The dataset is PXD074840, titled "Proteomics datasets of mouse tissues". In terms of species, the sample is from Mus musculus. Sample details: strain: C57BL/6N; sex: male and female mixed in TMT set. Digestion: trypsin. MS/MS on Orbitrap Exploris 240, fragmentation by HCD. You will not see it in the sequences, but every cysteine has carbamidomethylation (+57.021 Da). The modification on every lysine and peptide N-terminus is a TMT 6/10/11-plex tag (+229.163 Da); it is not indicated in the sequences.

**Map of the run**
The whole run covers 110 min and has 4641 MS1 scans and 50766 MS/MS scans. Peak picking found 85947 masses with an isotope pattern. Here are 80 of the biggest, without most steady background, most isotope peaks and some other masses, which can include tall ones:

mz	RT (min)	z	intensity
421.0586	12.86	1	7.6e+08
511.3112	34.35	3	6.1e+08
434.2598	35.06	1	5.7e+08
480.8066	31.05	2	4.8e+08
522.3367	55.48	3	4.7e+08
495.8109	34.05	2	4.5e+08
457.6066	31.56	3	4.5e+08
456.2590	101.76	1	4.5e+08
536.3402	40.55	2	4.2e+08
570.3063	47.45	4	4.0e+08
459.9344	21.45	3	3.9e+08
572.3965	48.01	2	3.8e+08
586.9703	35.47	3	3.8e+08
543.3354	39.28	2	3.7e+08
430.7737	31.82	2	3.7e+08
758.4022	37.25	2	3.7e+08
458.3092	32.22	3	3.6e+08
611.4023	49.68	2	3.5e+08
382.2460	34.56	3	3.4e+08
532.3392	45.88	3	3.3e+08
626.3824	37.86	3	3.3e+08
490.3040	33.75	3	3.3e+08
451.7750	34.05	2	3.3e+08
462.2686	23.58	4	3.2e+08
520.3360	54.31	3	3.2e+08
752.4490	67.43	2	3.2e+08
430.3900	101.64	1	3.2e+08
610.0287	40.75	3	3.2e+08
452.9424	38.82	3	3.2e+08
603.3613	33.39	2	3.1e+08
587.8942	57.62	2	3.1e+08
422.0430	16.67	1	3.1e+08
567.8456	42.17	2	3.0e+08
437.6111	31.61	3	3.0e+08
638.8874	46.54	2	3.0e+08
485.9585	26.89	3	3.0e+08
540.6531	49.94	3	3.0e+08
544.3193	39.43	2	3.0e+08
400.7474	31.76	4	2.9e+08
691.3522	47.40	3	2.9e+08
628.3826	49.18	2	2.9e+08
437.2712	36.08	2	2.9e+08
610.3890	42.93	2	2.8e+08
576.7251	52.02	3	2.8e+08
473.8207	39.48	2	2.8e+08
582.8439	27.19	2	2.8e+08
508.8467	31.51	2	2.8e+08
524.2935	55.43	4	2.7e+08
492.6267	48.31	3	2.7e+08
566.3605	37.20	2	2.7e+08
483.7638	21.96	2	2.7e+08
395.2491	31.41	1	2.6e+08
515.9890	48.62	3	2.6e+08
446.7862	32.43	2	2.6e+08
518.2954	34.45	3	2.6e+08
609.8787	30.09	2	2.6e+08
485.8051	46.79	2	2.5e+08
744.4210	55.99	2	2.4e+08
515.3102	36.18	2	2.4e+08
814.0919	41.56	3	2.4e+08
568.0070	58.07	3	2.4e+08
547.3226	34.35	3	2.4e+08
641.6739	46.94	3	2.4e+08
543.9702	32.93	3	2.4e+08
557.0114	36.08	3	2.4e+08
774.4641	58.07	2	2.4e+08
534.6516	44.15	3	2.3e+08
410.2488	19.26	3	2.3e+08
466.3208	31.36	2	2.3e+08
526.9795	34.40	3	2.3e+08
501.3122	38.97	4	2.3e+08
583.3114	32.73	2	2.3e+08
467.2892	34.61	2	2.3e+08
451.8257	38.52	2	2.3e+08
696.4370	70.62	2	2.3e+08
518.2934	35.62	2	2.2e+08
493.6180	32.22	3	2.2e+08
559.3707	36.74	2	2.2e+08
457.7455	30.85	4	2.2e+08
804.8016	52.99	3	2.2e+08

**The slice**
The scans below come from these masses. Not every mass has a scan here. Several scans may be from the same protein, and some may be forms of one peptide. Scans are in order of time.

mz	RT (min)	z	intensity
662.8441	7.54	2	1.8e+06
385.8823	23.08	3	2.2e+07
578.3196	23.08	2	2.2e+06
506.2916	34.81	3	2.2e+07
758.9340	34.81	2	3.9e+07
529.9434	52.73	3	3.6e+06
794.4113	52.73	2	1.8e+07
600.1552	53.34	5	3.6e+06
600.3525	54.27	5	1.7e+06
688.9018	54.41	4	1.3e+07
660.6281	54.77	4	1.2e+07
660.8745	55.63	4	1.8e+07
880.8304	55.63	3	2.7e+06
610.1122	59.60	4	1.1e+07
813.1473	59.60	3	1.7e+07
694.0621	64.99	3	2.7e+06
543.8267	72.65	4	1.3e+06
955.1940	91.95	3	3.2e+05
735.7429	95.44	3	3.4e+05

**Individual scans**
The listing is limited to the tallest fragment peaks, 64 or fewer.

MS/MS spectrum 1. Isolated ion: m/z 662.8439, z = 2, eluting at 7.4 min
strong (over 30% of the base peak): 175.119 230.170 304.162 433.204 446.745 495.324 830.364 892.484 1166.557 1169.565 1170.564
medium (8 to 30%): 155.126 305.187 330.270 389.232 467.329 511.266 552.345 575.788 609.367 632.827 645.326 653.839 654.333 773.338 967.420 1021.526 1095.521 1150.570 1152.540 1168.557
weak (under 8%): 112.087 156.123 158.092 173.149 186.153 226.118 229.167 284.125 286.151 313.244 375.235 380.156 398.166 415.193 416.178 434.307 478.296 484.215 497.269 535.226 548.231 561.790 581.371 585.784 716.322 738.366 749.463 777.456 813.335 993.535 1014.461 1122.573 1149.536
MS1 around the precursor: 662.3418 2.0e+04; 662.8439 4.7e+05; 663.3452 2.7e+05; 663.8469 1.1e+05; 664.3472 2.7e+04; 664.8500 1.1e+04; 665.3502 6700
Explained peaks: 175.119 y1 +R, 304.162 y2 +E, 433.204 y3 +E, 892.484 b6, 446.745 b6(2+), 1021.526 b7 +E, 511.266 b7(2+), 1150.570 b8 +E, 575.788 b8(2+), 158.092 y1-NH3, 286.151 y2-H2O, 415.193 y3-H2O, 416.178 y3-NH3, 993.535 a7, 1122.573 a8, 653.839 precursor-H2O(2+), 654.333 precursor-NH3(2+), 112.087 R-NH3 immonium, 230.170 tag ion
Possible sequences:
#1 HPNSVQEER (75%)

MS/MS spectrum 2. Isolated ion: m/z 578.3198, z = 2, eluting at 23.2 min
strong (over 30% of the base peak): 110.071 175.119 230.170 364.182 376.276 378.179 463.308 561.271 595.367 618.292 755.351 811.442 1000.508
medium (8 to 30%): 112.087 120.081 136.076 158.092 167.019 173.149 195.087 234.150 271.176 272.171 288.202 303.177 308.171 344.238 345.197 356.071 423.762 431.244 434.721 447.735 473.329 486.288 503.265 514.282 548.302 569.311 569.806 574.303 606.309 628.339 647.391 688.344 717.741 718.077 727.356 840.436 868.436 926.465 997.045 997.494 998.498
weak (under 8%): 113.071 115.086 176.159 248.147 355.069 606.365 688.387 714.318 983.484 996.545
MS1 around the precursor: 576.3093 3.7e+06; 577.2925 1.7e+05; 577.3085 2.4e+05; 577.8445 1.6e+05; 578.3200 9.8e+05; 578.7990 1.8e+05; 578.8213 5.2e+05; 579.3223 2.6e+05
Explained peaks: 175.119 y1 +R, 288.202 y2 +I, 595.367 y5 +GHL, 811.442 y7 +TD, 345.197 b1 +D, 561.271 b3 +TD, 618.292 b4 +G, 755.351 b5 +H, 378.179 b5(2+), 868.436 b6 +L, 434.721 b6(2+), 158.092 y1-NH3, 271.176 y2-NH3, 727.356 a5, 840.436 a6, 569.311 precursor-H2O(2+), 569.806 precursor-NH3(2+), 195.087 int(GH), 308.171 int(GHL), 110.071 H immonium, 112.087 R-NH3 immonium, 230.170 tag ion
Possible sequences:
#1 DTDGHLIR (99%)

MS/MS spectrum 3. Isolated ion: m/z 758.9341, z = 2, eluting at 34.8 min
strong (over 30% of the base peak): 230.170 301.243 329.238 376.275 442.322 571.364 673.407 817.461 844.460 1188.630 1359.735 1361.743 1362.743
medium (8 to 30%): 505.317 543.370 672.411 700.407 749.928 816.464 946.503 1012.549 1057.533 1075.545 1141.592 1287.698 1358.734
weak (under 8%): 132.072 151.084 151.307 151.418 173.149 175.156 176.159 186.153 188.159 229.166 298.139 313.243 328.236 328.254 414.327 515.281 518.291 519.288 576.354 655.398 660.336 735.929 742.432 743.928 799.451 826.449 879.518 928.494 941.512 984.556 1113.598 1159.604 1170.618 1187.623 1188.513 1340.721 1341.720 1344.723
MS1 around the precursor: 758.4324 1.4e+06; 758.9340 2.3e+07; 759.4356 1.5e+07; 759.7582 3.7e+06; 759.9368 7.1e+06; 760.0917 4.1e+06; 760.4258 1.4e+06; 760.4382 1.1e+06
Explained peaks: 376.275 y1 +K, 505.317 y2 +E, 576.354 y3 +A, 673.407 y4 +P, 817.461 y6 +GS, 946.503 y7 +E, 1075.545 y8 +E, 1188.630 y9 +I, 329.238 b1 +V, 442.322 b2 +I, 571.364 b3 +E, 700.407 b4 +E, 844.460 b6 +GS, 941.512 b7 +P, 1012.549 b8 +A, 1141.592 b9 +E, 655.398 y4-H2O, 742.432 y5-H2O, 799.451 y6-H2O, 928.494 y7-H2O, 1057.533 y8-H2O, 1170.618 y9-H2O, 826.449 b6-H2O, 301.243 a1, 414.327 a2, 543.370 a3, 672.411 a4, 816.464 a6, 984.556 a8, 1113.598 a9, 749.928 precursor-H2O(2+), 298.139 int(PAE), 230.170 tag ion
Possible sequences:
#1 VIEEGSPAEK (99%)

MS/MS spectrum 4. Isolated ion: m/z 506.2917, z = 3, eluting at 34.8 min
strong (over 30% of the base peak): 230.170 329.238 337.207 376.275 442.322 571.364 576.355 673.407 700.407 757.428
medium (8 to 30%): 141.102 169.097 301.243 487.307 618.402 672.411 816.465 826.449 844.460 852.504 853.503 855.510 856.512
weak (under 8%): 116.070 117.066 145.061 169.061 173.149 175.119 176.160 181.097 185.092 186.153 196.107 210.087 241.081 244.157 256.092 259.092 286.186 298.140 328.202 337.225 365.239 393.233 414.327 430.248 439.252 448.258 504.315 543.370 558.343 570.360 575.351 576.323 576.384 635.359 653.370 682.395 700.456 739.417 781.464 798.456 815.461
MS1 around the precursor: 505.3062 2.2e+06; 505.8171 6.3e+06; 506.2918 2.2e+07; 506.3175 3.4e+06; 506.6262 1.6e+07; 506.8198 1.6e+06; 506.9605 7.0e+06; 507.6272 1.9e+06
Same neutral mass as scan 3, at another charge and at about the same time. Shared peaks include scan 3's b1, b2, b3, b4, b6, y1, y3 and y4.
Explained peaks: 376.275 y1 +K, 576.355 y3 +AE, 673.407 y4 +P, 337.207 y4(2+), 329.238 b1 +V, 442.322 b2 +I, 571.364 b3 +E, 700.407 b4 +E, 757.428 b5 +G, 844.460 b6 +S, 487.307 y2-H2O, 244.157 y2-H2O(2+), 558.343 y3-H2O, 328.202 y4-H2O(2+), 682.395 b4-H2O, 739.417 b5-H2O, 826.449 b6-H2O, 301.243 a1, 414.327 a2, 543.370 a3, 672.411 a4, 816.465 a6, 117.066 int(GS-CO), 141.102 int(PA-CO), 145.061 int(GS), 169.097 int(PA), 185.092 int(SP), 241.081 int(EE-H2O), 259.092 int(EE), 298.140 int(PAE), 230.170 tag ion
Possible sequences:
#1 VIEEGSPAEK (99%)

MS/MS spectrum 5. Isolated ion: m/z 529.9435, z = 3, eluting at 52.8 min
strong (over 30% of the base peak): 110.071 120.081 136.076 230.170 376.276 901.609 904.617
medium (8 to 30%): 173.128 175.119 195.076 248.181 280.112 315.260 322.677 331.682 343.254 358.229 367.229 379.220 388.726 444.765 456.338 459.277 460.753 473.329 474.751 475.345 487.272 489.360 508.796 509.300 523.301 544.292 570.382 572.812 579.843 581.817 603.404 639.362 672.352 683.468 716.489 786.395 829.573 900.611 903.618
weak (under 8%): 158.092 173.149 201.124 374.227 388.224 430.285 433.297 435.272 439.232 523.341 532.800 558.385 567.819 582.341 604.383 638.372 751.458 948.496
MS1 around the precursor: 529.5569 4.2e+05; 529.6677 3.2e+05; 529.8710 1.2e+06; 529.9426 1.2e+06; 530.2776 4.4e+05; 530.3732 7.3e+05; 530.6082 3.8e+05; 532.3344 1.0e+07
Explained peaks: 175.119 y1 +R, 435.272 y3 +FL, 582.341 y4 +F, 639.362 y5 +G, 358.229 b1 +Q, 487.272 b2 +E, 544.292 b3 +G, 672.352 b4 +Q, 786.395 b5 +N, 158.092 y1-NH3, 459.277 a2, 120.081 F immonium, 136.076 Y immonium, 230.170 tag ion
Possible sequences:
#1 QEGQNYGFFLR (99%)

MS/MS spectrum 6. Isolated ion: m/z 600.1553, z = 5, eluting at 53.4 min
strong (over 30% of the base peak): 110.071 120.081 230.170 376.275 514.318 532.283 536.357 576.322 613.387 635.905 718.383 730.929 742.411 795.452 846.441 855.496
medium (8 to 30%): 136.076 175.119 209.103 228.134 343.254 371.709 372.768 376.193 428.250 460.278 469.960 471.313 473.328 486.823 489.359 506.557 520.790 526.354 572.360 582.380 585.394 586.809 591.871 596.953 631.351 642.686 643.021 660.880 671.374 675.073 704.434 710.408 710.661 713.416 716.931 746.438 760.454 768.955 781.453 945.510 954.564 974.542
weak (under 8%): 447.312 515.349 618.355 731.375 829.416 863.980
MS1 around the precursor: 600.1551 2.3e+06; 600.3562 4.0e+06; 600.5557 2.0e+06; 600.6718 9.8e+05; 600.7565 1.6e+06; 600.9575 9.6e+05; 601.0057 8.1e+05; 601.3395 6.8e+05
Explained peaks: 376.275 y1 +K, 372.768 y4(2+) +LVR, 486.823 y6(2+) +VE, 536.357 y7(2+) +V, 635.905 y9(2+) +AQ, 704.434 y10(2+) +H, 469.960 y10(3+), 768.955 y11(2+) +E, 675.073 y13(3+) +KE, 713.416 y14(3+) +D, 746.438 y15(3+) +V, 343.254 b1 +I, 514.318 b3 +NG, 613.387 b4 +V, 760.454 b5 +F, 974.542 b7 +VD, 730.929 b9(2+) +KE, 795.452 b10(2+) +E, 863.980 b11(2+) +H, 576.322 b11(3+), 642.686 b13(3+) +AQ, 515.349 y2-NH3, 591.871 y8-NH3(2+), 585.394 a4, 209.103 int(HA), 228.134 int(QV), 572.360 int(VDK), 731.375 int(DKEE), 110.071 H immonium, 120.081 F immonium, 230.170 tag ion, 643.021 b13(3+) iso1
Possible sequences:
#1 INGVFVDKEEHAQVVELVRK (99%)
Probable co-eluting peptide: VMPNAIVQSVGVSGGR/3 at m/z 600.67, with 175.119 y1, 376.193 y4, 460.278 b2, 532.283 y6, 631.351 y7, 671.374 b4, 718.383 y8, 742.411 b5, 846.441 y9, 855.496 b6, 945.510 y10, 954.564 b7

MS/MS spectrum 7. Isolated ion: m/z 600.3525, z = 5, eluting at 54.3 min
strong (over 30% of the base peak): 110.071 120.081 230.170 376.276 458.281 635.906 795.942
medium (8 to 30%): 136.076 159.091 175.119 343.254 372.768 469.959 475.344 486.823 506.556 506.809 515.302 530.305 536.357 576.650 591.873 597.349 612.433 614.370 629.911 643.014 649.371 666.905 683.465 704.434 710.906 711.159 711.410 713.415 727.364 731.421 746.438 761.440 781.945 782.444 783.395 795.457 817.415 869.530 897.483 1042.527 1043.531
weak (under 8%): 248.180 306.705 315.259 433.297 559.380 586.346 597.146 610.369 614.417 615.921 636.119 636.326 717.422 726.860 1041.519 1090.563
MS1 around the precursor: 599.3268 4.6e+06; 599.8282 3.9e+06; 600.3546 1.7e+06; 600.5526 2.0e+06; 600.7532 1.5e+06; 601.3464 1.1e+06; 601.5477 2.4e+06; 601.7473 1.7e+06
Compared with scan 6, this peptide measures about 0.99 Da heavier. The peaks in common include that scan's y4(2+), y6(2+), y7(2+), y9(2+), y10(2+), y10(3+), y14(3+) and y15(3+). Shifted by that mass, divided by the ion's charge: scan 6's b3 to 515.302, b4 to 614.370, b5 to 761.440, b9(2+) to 731.421, b10(2+) to 795.942.
Explained peaks: 376.276 y1 +K, 372.768 y4(2+) +LVR, 486.823 y6(2+) +VE, 536.357 y7(2+) +V, 635.906 y9(2+) +AQ, 704.434 y10(2+) +H, 469.959 y10(3+), 713.415 y14(3+), 746.438 y15(3+) +V, 795.457 y16(3+) +F, 343.254 b1 +I, 458.281 b2 +N(+0.98), 515.302 b3 +G, 614.370 b4 +V, 761.440 b5 +F, 666.905 b8(2+) +VDK, 731.421 b9(2+) +E, 795.942 b10(2+) +E, 576.650 b11(3+) +H, 643.014 b13(3+) +AQ, 614.417 y3-NH3, 591.873 y8-NH3(2+), 597.349 b4-NH3, 315.259 a1, 110.071 H immonium, 120.081 F immonium, 230.170 tag ion
Possible sequences:
#1 IN(+0.98)GVFVDKEEHAQVVELVRK (99%)

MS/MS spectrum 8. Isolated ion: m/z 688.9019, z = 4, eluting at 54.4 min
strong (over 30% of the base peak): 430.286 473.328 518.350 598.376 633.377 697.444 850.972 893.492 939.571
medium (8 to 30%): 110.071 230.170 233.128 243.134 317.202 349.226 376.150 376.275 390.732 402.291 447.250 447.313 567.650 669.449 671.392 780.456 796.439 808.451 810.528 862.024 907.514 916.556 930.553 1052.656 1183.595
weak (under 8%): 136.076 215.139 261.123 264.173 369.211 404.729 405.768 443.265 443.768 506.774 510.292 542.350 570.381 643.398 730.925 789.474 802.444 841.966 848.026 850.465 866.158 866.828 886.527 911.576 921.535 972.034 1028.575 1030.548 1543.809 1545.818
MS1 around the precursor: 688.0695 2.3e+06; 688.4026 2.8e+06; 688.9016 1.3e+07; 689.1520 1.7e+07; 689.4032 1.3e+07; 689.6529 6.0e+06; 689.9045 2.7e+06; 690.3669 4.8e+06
Explained peaks: 376.275 y1 +K, 447.313 y2 +A, 518.350 y3 +A, 633.377 y4 +D, 796.439 y5 +Y, 893.492 y6 +P, 447.250 y6(2+), 1030.548 y7 +H, 802.444 y10(2+) +SKE, 850.972 y11(2+) +P, 567.650 y11(3+), 907.514 y12(2+) +I, 972.034 y13(2+) +E, 1028.575 y14(2+) +L, 317.202 b1 +S, 430.286 b2 +I, 598.376 b4 +PA, 697.444 b5 +V, 810.528 b6 +L, 939.571 b7 +E, 1052.656 b8 +I, 862.024 b12(2+), 930.553 b13(2+) +H, 506.774 y7-H2O(2+), 841.966 y11-H2O(2+), 402.291 a2, 570.381 a4, 669.449 a5, 911.576 a7, 215.139 int(LE-CO), 233.128 int(PY-CO), 243.134 int(LE), 261.123 int(PY), 376.150 int(PYD), 510.292 int(PAVLE), 542.350 int(PSK), 671.392 int(PSKE), 808.451 int(PSKEH), 110.071 H immonium, 136.076 Y immonium, 230.170 tag ion
Possible sequences:
#1 SIPAVLEIPSKEHPYDAAK (99%)

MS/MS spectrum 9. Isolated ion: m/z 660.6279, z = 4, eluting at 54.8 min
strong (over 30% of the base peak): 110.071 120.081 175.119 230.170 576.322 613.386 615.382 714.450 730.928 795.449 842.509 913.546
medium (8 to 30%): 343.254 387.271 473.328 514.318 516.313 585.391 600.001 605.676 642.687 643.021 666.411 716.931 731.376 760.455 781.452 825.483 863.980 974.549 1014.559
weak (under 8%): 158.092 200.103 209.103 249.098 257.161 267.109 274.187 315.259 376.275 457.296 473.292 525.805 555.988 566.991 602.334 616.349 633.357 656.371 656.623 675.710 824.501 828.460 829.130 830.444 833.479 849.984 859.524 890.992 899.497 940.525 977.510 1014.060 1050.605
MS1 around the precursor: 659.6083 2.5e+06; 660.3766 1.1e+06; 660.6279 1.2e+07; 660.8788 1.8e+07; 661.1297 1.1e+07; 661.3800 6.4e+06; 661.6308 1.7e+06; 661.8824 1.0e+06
Compared with scan 6, this peptide measures about 357.26 Da lighter. Recurring here: that scan's b4, b5, b7, b9(2+), b10(2+), b11(2+), b11(3+) and b13(3+). Shifted by that mass, divided by the ion's charge: that scan's y10(2+) to 525.805 (y9(2+) here), y13(3+) to 555.988 (y12(3+) here).
Explained peaks: 175.119 y1 +R, 274.187 y2 +V, 387.271 y3 +L, 516.313 y4 +E, 615.382 y5 +V, 714.450 y6 +V, 842.509 y7 +Q, 913.546 y8 +A, 1050.605 y9 +H, 525.805 y9(2+), 833.479 y12(2+) +KEE, 555.988 y12(3+), 890.992 y13(2+) +D, 940.525 y14(2+) +V, 1014.060 y15(2+) +F, 343.254 b1 +I, 457.296 b2 +N, 514.318 b3 +G, 613.386 b4 +V, 760.455 b5 +F, 859.524 b6 +V, 974.549 b7 +D, 666.411 b8(2+) +K, 730.928 b9(2+) +E, 795.449 b10(2+) +E, 863.980 b11(2+) +H, 576.322 b11(3+), 899.497 b12(2+) +A, 600.001 b12(3+), 642.687 b13(3+) +Q, 675.710 b14(3+) +V, 158.092 y1-NH3, 257.161 y2-NH3, 824.501 y7-H2O, 825.483 y7-NH3, 315.259 a1, 585.391 a4, 656.371 precursor-NH3(4+), 200.103 int(AQ), 209.103 int(HA), 249.098 int(EH-H2O), 267.109 int(EH), 473.292 int(DK), 602.334 int(DKE), 616.349 int(KEE), 731.376 int(DKEE), 110.071 H immonium, 120.081 F immonium, 230.170 tag ion, 643.021 b13(3+) iso1, 656.623 precursor-NH3(4+) iso1, 1014.559 y15(2+) iso1
Possible sequences:
#1 INGVFVDKEEHAQVVELVR (99%)

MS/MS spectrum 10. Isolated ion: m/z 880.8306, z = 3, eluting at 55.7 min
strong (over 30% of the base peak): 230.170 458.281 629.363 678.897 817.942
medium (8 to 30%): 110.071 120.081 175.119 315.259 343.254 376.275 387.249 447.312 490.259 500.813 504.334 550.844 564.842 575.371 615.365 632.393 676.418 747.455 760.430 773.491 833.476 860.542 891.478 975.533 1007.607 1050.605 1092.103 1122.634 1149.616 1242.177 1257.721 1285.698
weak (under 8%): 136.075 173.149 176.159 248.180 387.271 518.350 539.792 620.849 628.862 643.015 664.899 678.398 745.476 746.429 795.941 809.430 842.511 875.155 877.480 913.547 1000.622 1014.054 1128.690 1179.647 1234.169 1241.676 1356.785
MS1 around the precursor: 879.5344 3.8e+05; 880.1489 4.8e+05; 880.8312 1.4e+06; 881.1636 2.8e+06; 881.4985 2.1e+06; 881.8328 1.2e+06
Relative to scan 9, the neutral mass is about 0.99 Da heavier. Recurring here: scan 9's b1, y1, y3, y7, y8, y9, y12(2+) and y15(2+). Shifted by that mass, divided by the ion's charge: that scan's b2 to 458.281, b7 to 975.533, b10(2+) to 795.941.
Explained peaks: 175.119 y1 +R, 387.271 y3 +LV, 842.511 y7, 913.547 y8 +A, 1050.605 y9 +H, 1179.647 y10 +E, 833.476 y12(2+) +KE, 1014.054 y15(2+) +FVD, 1092.103 y17(2+) +GV, 1149.616 y18(2+) +N(+0.98), 343.254 b1 +I, 458.281 b2 +N(+0.98), 975.533 b7, 795.941 b10(2+) +KEE, 891.478 b12-NH3(2+), 315.259 a1, 875.155 precursor-NH3(3+), 110.071 H immonium, 120.081 F immonium, 230.170 tag ion
Possible sequences:
#1 IN(+0.98)GVFVDKEEHAQVVELVR (98%)
Probable co-eluting peptide: AKDINQEVYNFLATAGAK/3 at m/z 880.84, with 376.275 y1, 447.312 y2, 504.334 y3, 575.371 y4, 676.418 y5, 747.455 y6, 773.491 b3, 860.542 y7, 1000.622 b5, 1007.607 y8, 1257.721 b7, 1356.785 b8

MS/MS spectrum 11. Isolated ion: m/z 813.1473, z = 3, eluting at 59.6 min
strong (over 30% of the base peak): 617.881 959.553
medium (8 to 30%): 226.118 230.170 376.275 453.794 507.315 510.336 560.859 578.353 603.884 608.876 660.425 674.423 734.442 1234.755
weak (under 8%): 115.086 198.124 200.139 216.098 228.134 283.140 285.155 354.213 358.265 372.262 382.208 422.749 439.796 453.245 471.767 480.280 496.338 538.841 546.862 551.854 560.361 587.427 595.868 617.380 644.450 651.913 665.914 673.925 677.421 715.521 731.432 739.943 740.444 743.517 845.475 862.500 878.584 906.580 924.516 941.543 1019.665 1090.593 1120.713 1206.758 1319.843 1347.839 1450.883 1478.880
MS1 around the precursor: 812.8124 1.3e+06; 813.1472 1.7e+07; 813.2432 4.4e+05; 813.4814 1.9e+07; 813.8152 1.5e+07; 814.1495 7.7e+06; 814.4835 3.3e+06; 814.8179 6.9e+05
Explained peaks: 376.275 y1 +K, 507.315 y2 +M, 578.353 y3 +A, 677.421 y4 +V, 734.442 y5 +G, 862.500 y6 +Q, 959.553 y7 +P, 480.280 y7(2+), 1090.593 y8 +M, 587.427 b1 +K, 644.450 b2 +G, 743.517 b3 +V, 372.262 b3(2+), 906.580 b4 +Y, 453.794 b4(2+), 1019.665 b5 +L, 510.336 b5(2+), 1120.713 b6 +T, 560.859 b6(2+), 1234.755 b7 +N, 617.881 b7(2+), 1347.839 b8 +I, 674.423 b8(2+), 1478.880 b9 +M, 739.943 b9(2+), 358.265 y1-H2O, 845.475 y6-NH3, 471.767 y7-NH3(2+), 551.854 b6-H2O(2+), 608.876 b7-H2O(2+), 665.914 b8-NH3(2+), 731.432 b9-NH3(2+), 715.521 a3, 878.584 a4, 1206.758 a7, 1319.843 a8, 1450.883 a9, 198.124 int(PQ-CO), 200.139 int(NI-CO), 216.098 int(TN), 226.118 int(PQ), 228.134 int(NI), 283.140 int(PQG), 285.155 int(QGV), 382.208 int(PQGV), 453.245 int(PQGVA), 230.170 tag ion, 740.444 b9(2+) iso1
Possible sequences:
#1 KGVYLTNIMPQGVAMK (99%)

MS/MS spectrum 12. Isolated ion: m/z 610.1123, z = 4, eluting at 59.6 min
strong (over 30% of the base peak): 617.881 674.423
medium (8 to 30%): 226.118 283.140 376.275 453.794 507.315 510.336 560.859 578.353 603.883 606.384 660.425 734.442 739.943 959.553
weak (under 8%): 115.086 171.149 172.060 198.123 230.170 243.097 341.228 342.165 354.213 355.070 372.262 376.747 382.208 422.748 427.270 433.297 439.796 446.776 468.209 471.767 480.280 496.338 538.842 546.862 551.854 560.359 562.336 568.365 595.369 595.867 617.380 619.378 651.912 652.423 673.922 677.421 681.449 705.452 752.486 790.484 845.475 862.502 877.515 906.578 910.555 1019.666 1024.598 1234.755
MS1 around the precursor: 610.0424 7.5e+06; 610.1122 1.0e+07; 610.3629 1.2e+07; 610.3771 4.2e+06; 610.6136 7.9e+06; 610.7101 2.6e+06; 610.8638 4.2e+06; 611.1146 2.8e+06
The same neutral mass as scan 11, at another charge and at about the same time. The peaks in common include scan 11's y1, y2, y3, y4, y5, y6, y7 and y7(2+).
Explained peaks: 376.275 y1 +K, 507.315 y2 +M, 578.353 y3 +A, 677.421 y4 +V, 734.442 y5 +G, 862.502 y6 +Q, 959.553 y7 +P, 480.280 y7(2+), 372.262 b3(2+) +KGV, 906.578 b4 +Y, 453.794 b4(2+), 1019.666 b5 +L, 510.336 b5(2+), 560.859 b6(2+) +T, 1234.755 b7 +N, 617.881 b7(2+), 674.423 b8(2+) +I, 739.943 b9(2+) +M, 845.475 y6-NH3, 471.767 y7-NH3(2+), 551.854 b6-H2O(2+), 198.123 int(PQ-CO), 226.118 int(PQ), 283.140 int(PQG), 382.208 int(PQGV), 230.170 tag ion
Possible sequences:
#1 KGVYLTNIMPQGVAMK (99%)
Probable co-eluting peptide: LGPALATGNVVVMK/3 at m/z 610.04, with 568.365 b4, 606.384 y3, 681.449 b5, 705.452 y4, 752.486 b6, 910.555 b8, 1024.598 b9

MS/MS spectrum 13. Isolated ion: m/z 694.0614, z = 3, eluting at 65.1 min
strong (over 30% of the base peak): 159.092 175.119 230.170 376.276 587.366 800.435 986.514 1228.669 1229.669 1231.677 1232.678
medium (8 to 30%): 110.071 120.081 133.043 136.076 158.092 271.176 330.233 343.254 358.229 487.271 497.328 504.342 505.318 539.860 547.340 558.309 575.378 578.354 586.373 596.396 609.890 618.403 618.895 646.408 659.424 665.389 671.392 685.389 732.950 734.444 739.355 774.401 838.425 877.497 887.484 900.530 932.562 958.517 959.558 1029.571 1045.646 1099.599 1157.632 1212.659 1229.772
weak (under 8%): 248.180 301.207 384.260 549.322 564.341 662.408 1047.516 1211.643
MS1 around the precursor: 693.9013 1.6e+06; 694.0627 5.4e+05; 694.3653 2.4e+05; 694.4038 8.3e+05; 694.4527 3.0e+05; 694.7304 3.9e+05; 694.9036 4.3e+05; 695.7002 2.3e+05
Relative to scan 11, this peptide measures about 357.26 Da lighter. The peaks in common include scan 11's y1, y3, y5 and y7. Shifted by that mass: that scan's b4 to 549.322 (b3 here), b5 to 662.408 (b4 here), b7 to 877.497 (b6 here).
Explained peaks: 376.276 y1 +K, 578.354 y3 +AM, 734.444 y5 +GV, 959.558 y7 +PQ, 549.322 b3 +GVY, 662.408 b4 +L, 877.497 b6 +TN, 136.076 Y immonium, 230.170 tag ion
Possible sequences:
#1 GVYLTNIMPQGVAMK (90%)
Probable co-eluting peptide: QEALEWLIR/2 at m/z 693.90, with 175.119 y1, 487.271 b2, 558.309 b3, 587.366 y4, 671.392 b4, 800.435 b5, 900.530 y7, 986.514 b6, 1029.571 y8, 1099.599 b7

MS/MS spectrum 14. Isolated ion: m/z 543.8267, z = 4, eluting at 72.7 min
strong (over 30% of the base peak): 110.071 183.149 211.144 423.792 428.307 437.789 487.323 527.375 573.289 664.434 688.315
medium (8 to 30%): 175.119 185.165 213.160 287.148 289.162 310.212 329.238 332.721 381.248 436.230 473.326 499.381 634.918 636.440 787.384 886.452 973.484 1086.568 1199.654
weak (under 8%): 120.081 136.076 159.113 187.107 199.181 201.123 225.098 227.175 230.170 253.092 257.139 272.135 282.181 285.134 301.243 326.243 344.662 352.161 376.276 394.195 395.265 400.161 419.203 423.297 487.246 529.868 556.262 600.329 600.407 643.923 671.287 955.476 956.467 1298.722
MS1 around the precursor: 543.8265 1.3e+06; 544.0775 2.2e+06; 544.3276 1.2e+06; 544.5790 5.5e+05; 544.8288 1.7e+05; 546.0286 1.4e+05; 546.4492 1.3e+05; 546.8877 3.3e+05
Explained peaks: 175.119 y1 +R, 289.162 y2 +N, 436.230 y3 +F, 573.289 y4 +H, 287.148 y4(2+), 688.315 y5 +D, 344.662 y5(2+), 787.384 y6 +V, 394.195 y6(2+), 886.452 y7 +V, 973.484 y8 +S, 487.246 y8(2+), 1086.568 y9 +L, 1199.654 y10 +L, 600.329 y10(2+), 1298.722 y11 +V, 329.238 b1 +V, 428.307 b2 +V, 527.375 b3 +V, 664.434 b4 +H, 332.721 b4(2+), 381.248 b5(2+) +P, 437.789 b6(2+) +L, 487.323 b7(2+) +V, 600.407 b9(2+) +LL, 643.923 b10(2+) +S, 272.135 y2-NH3, 419.203 y3-NH3, 556.262 y4-NH3, 671.287 y5-NH3, 955.476 y8-H2O, 956.467 y8-NH3, 634.918 b10-H2O(2+), 301.243 a1, 499.381 a3, 636.440 a4, 159.113 int(SV-CO), 183.149 int(PL-CO), 185.165 int(LV-CO), 187.107 int(SV), 199.181 int(LL-CO), 201.123 int(LS), 211.144 int(PL), 213.160 int(LV), 225.098 int(DH-CO), 227.175 int(LL), 253.092 int(DH), 257.139 int(HF-CO), 285.134 int(HF), 310.212 int(PLV), 326.243 int(LVL), 352.161 int(VDH), 400.161 int(DHF), 423.297 int(PLVL), 110.071 H immonium, 120.081 F immonium, 230.170 tag ion
Possible sequences:
#1 VVVHPLVLLSVVDHFNR (99%)

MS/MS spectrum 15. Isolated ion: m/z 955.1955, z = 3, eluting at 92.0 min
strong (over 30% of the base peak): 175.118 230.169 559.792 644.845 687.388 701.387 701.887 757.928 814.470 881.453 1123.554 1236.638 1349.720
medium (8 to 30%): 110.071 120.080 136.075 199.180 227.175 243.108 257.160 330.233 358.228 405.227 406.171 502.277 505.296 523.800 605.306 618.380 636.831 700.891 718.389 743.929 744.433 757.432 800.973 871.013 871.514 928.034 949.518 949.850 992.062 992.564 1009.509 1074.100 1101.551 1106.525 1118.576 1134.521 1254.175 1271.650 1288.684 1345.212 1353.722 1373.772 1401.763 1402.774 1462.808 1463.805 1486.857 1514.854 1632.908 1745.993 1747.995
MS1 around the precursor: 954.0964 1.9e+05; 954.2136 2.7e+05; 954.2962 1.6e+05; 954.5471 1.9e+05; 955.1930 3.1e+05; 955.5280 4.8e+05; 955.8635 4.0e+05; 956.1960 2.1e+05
Explained peaks: 175.118 y1 +R, 405.227 y3 +MV, 605.306 y5 +AE, 718.389 y6 +I, 881.453 y7 +Y, 1009.509 y8 +Q, 1123.554 y9 +N, 1236.638 y10 +I, 1349.720 y11 +L, 1462.808 y12 +I, 1632.908 y14 +GI, 1745.993 y15 +I, 358.228 b1 +Q, 505.296 b2 +F, 618.380 b3 +L, 502.277 b6(2+) +NRD, 1118.576 b7 +D, 559.792 b7(2+), 1288.684 b9 +IG, 644.845 b9(2+), 1401.763 b10 +I, 701.387 b10(2+), 1514.854 b11 +I, 757.928 b11(2+), 814.470 b12(2+) +L, 871.013 b13(2+) +I, 928.034 b14(2+) +N, 992.062 b15(2+) +Q, 257.160 y2-NH3, 1106.525 y9-NH3, 1101.551 b7-NH3, 1271.650 b9-NH3, 330.233 a1, 1373.772 a10, 1486.857 a11, 949.518 precursor-NH3(3+), 199.180 int(II-CO), 227.175 int(II), 243.108 int(NQ), 406.171 int(NQY), 120.080 F immonium, 136.075 Y immonium, 230.169 tag ion, 701.887 b10(2+) iso1, 871.514 b13(2+) iso1, 949.850 precursor-NH3(3+) iso1, 992.564 b15(2+) iso1, 1402.774 b10 iso1, 1463.805 y12 iso1
Possible sequences:
#1 QFLNRDDIGIILINQYIAEMVR (99%)

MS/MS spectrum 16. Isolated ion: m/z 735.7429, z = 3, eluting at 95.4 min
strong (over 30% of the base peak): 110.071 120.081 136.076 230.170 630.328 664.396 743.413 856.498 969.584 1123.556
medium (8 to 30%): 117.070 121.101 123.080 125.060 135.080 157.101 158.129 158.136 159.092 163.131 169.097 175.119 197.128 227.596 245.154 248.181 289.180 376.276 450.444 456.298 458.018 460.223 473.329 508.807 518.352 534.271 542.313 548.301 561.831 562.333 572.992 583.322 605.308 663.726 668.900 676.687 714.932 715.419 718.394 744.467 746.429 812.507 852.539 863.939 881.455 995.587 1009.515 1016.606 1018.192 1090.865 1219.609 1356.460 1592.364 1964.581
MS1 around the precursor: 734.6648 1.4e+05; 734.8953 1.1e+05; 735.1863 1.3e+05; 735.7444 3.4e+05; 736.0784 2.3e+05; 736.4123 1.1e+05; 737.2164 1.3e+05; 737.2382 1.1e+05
Relative to scan 15, this peptide measures about 658.36 Da lighter. Recurring here: that scan's y1, y5, y6, y7, y8 and y9. Shifted by that mass: scan 15's b7 to 460.223 (b2 here), b9 to 630.328 (b4 here), b10 to 743.413 (b5 here), b11 to 856.498 (b6 here).
Explained peaks: 175.119 y1 +R, 534.271 y4 +EMV, 605.308 y5 +A, 718.394 y6 +I, 881.455 y7 +Y, 1009.515 y8 +Q, 1123.556 y9 +N, 460.223 b2 +DD, 630.328 b4 +IG, 743.413 b5 +I, 856.498 b6 +I, 969.584 b7 +L, 1219.609 y10-NH3, 715.419 a5, 136.076 Y immonium, 230.170 tag ion
Possible sequences:
#1 DDIGIILINQYIAEMVR (99%)

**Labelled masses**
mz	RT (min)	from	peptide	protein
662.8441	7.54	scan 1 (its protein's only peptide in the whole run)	HPNSVQEER (uncertain)	Nos1, if the peptide is right (rests on one peptide)
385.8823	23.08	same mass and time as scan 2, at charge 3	DTDGHLIR	Pdzk1
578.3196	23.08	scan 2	DTDGHLIR	Pdzk1
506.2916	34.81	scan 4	VIEEGSPAEK	Pdzk1
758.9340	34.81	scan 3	VIEEGSPAEK	Pdzk1
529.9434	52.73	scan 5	QEGQNYGFFLR	Pdzk1
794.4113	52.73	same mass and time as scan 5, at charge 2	QEGQNYGFFLR	Pdzk1
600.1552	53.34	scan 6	INGVFVDKEEHAQVVELVRK	Pdzk1
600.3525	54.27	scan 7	IN(+0.98)GVFVDKEEHAQVVELVRK	Pdzk1
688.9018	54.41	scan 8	SIPAVLEIPSKEHPYDAAK	Atp6v1f
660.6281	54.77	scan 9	INGVFVDKEEHAQVVELVR	Pdzk1
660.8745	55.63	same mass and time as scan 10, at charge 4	IN(+0.98)GVFVDKEEHAQVVELVR	Pdzk1
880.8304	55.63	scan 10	IN(+0.98)GVFVDKEEHAQVVELVR	Pdzk1
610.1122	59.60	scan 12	KGVYLTNIMPQGVAMK	a variant or close relative of Pdzk1
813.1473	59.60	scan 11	KGVYLTNIMPQGVAMK	a variant or close relative of Pdzk1
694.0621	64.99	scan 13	GVYLTNIMPQGVAMK	a variant or close relative of Pdzk1
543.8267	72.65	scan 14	VVVHPLVLLSVVDHFNR	Psmd7
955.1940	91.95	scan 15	QFLNRDDIGIILINQYIAEMVR	Atp6v1f
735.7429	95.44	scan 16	DDIGIILINQYIAEMVR	Atp6v1f

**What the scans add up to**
- Scans 2, 3, 4, 5, 6, 7, 9, 10, 11, 12 and 13: 7 peptides of Na(+)/H(+) exchange regulatory cofactor NHE-RF3 (Pdzk1, Q9JIL4) or of its close relatives.
- Scans 8, 15 and 16: 3 peptides of V-type proton ATPase subunit F (Atp6v1f, Q9D1K2). These scans cover residues 54-75 and 84-102 of its 119 residues.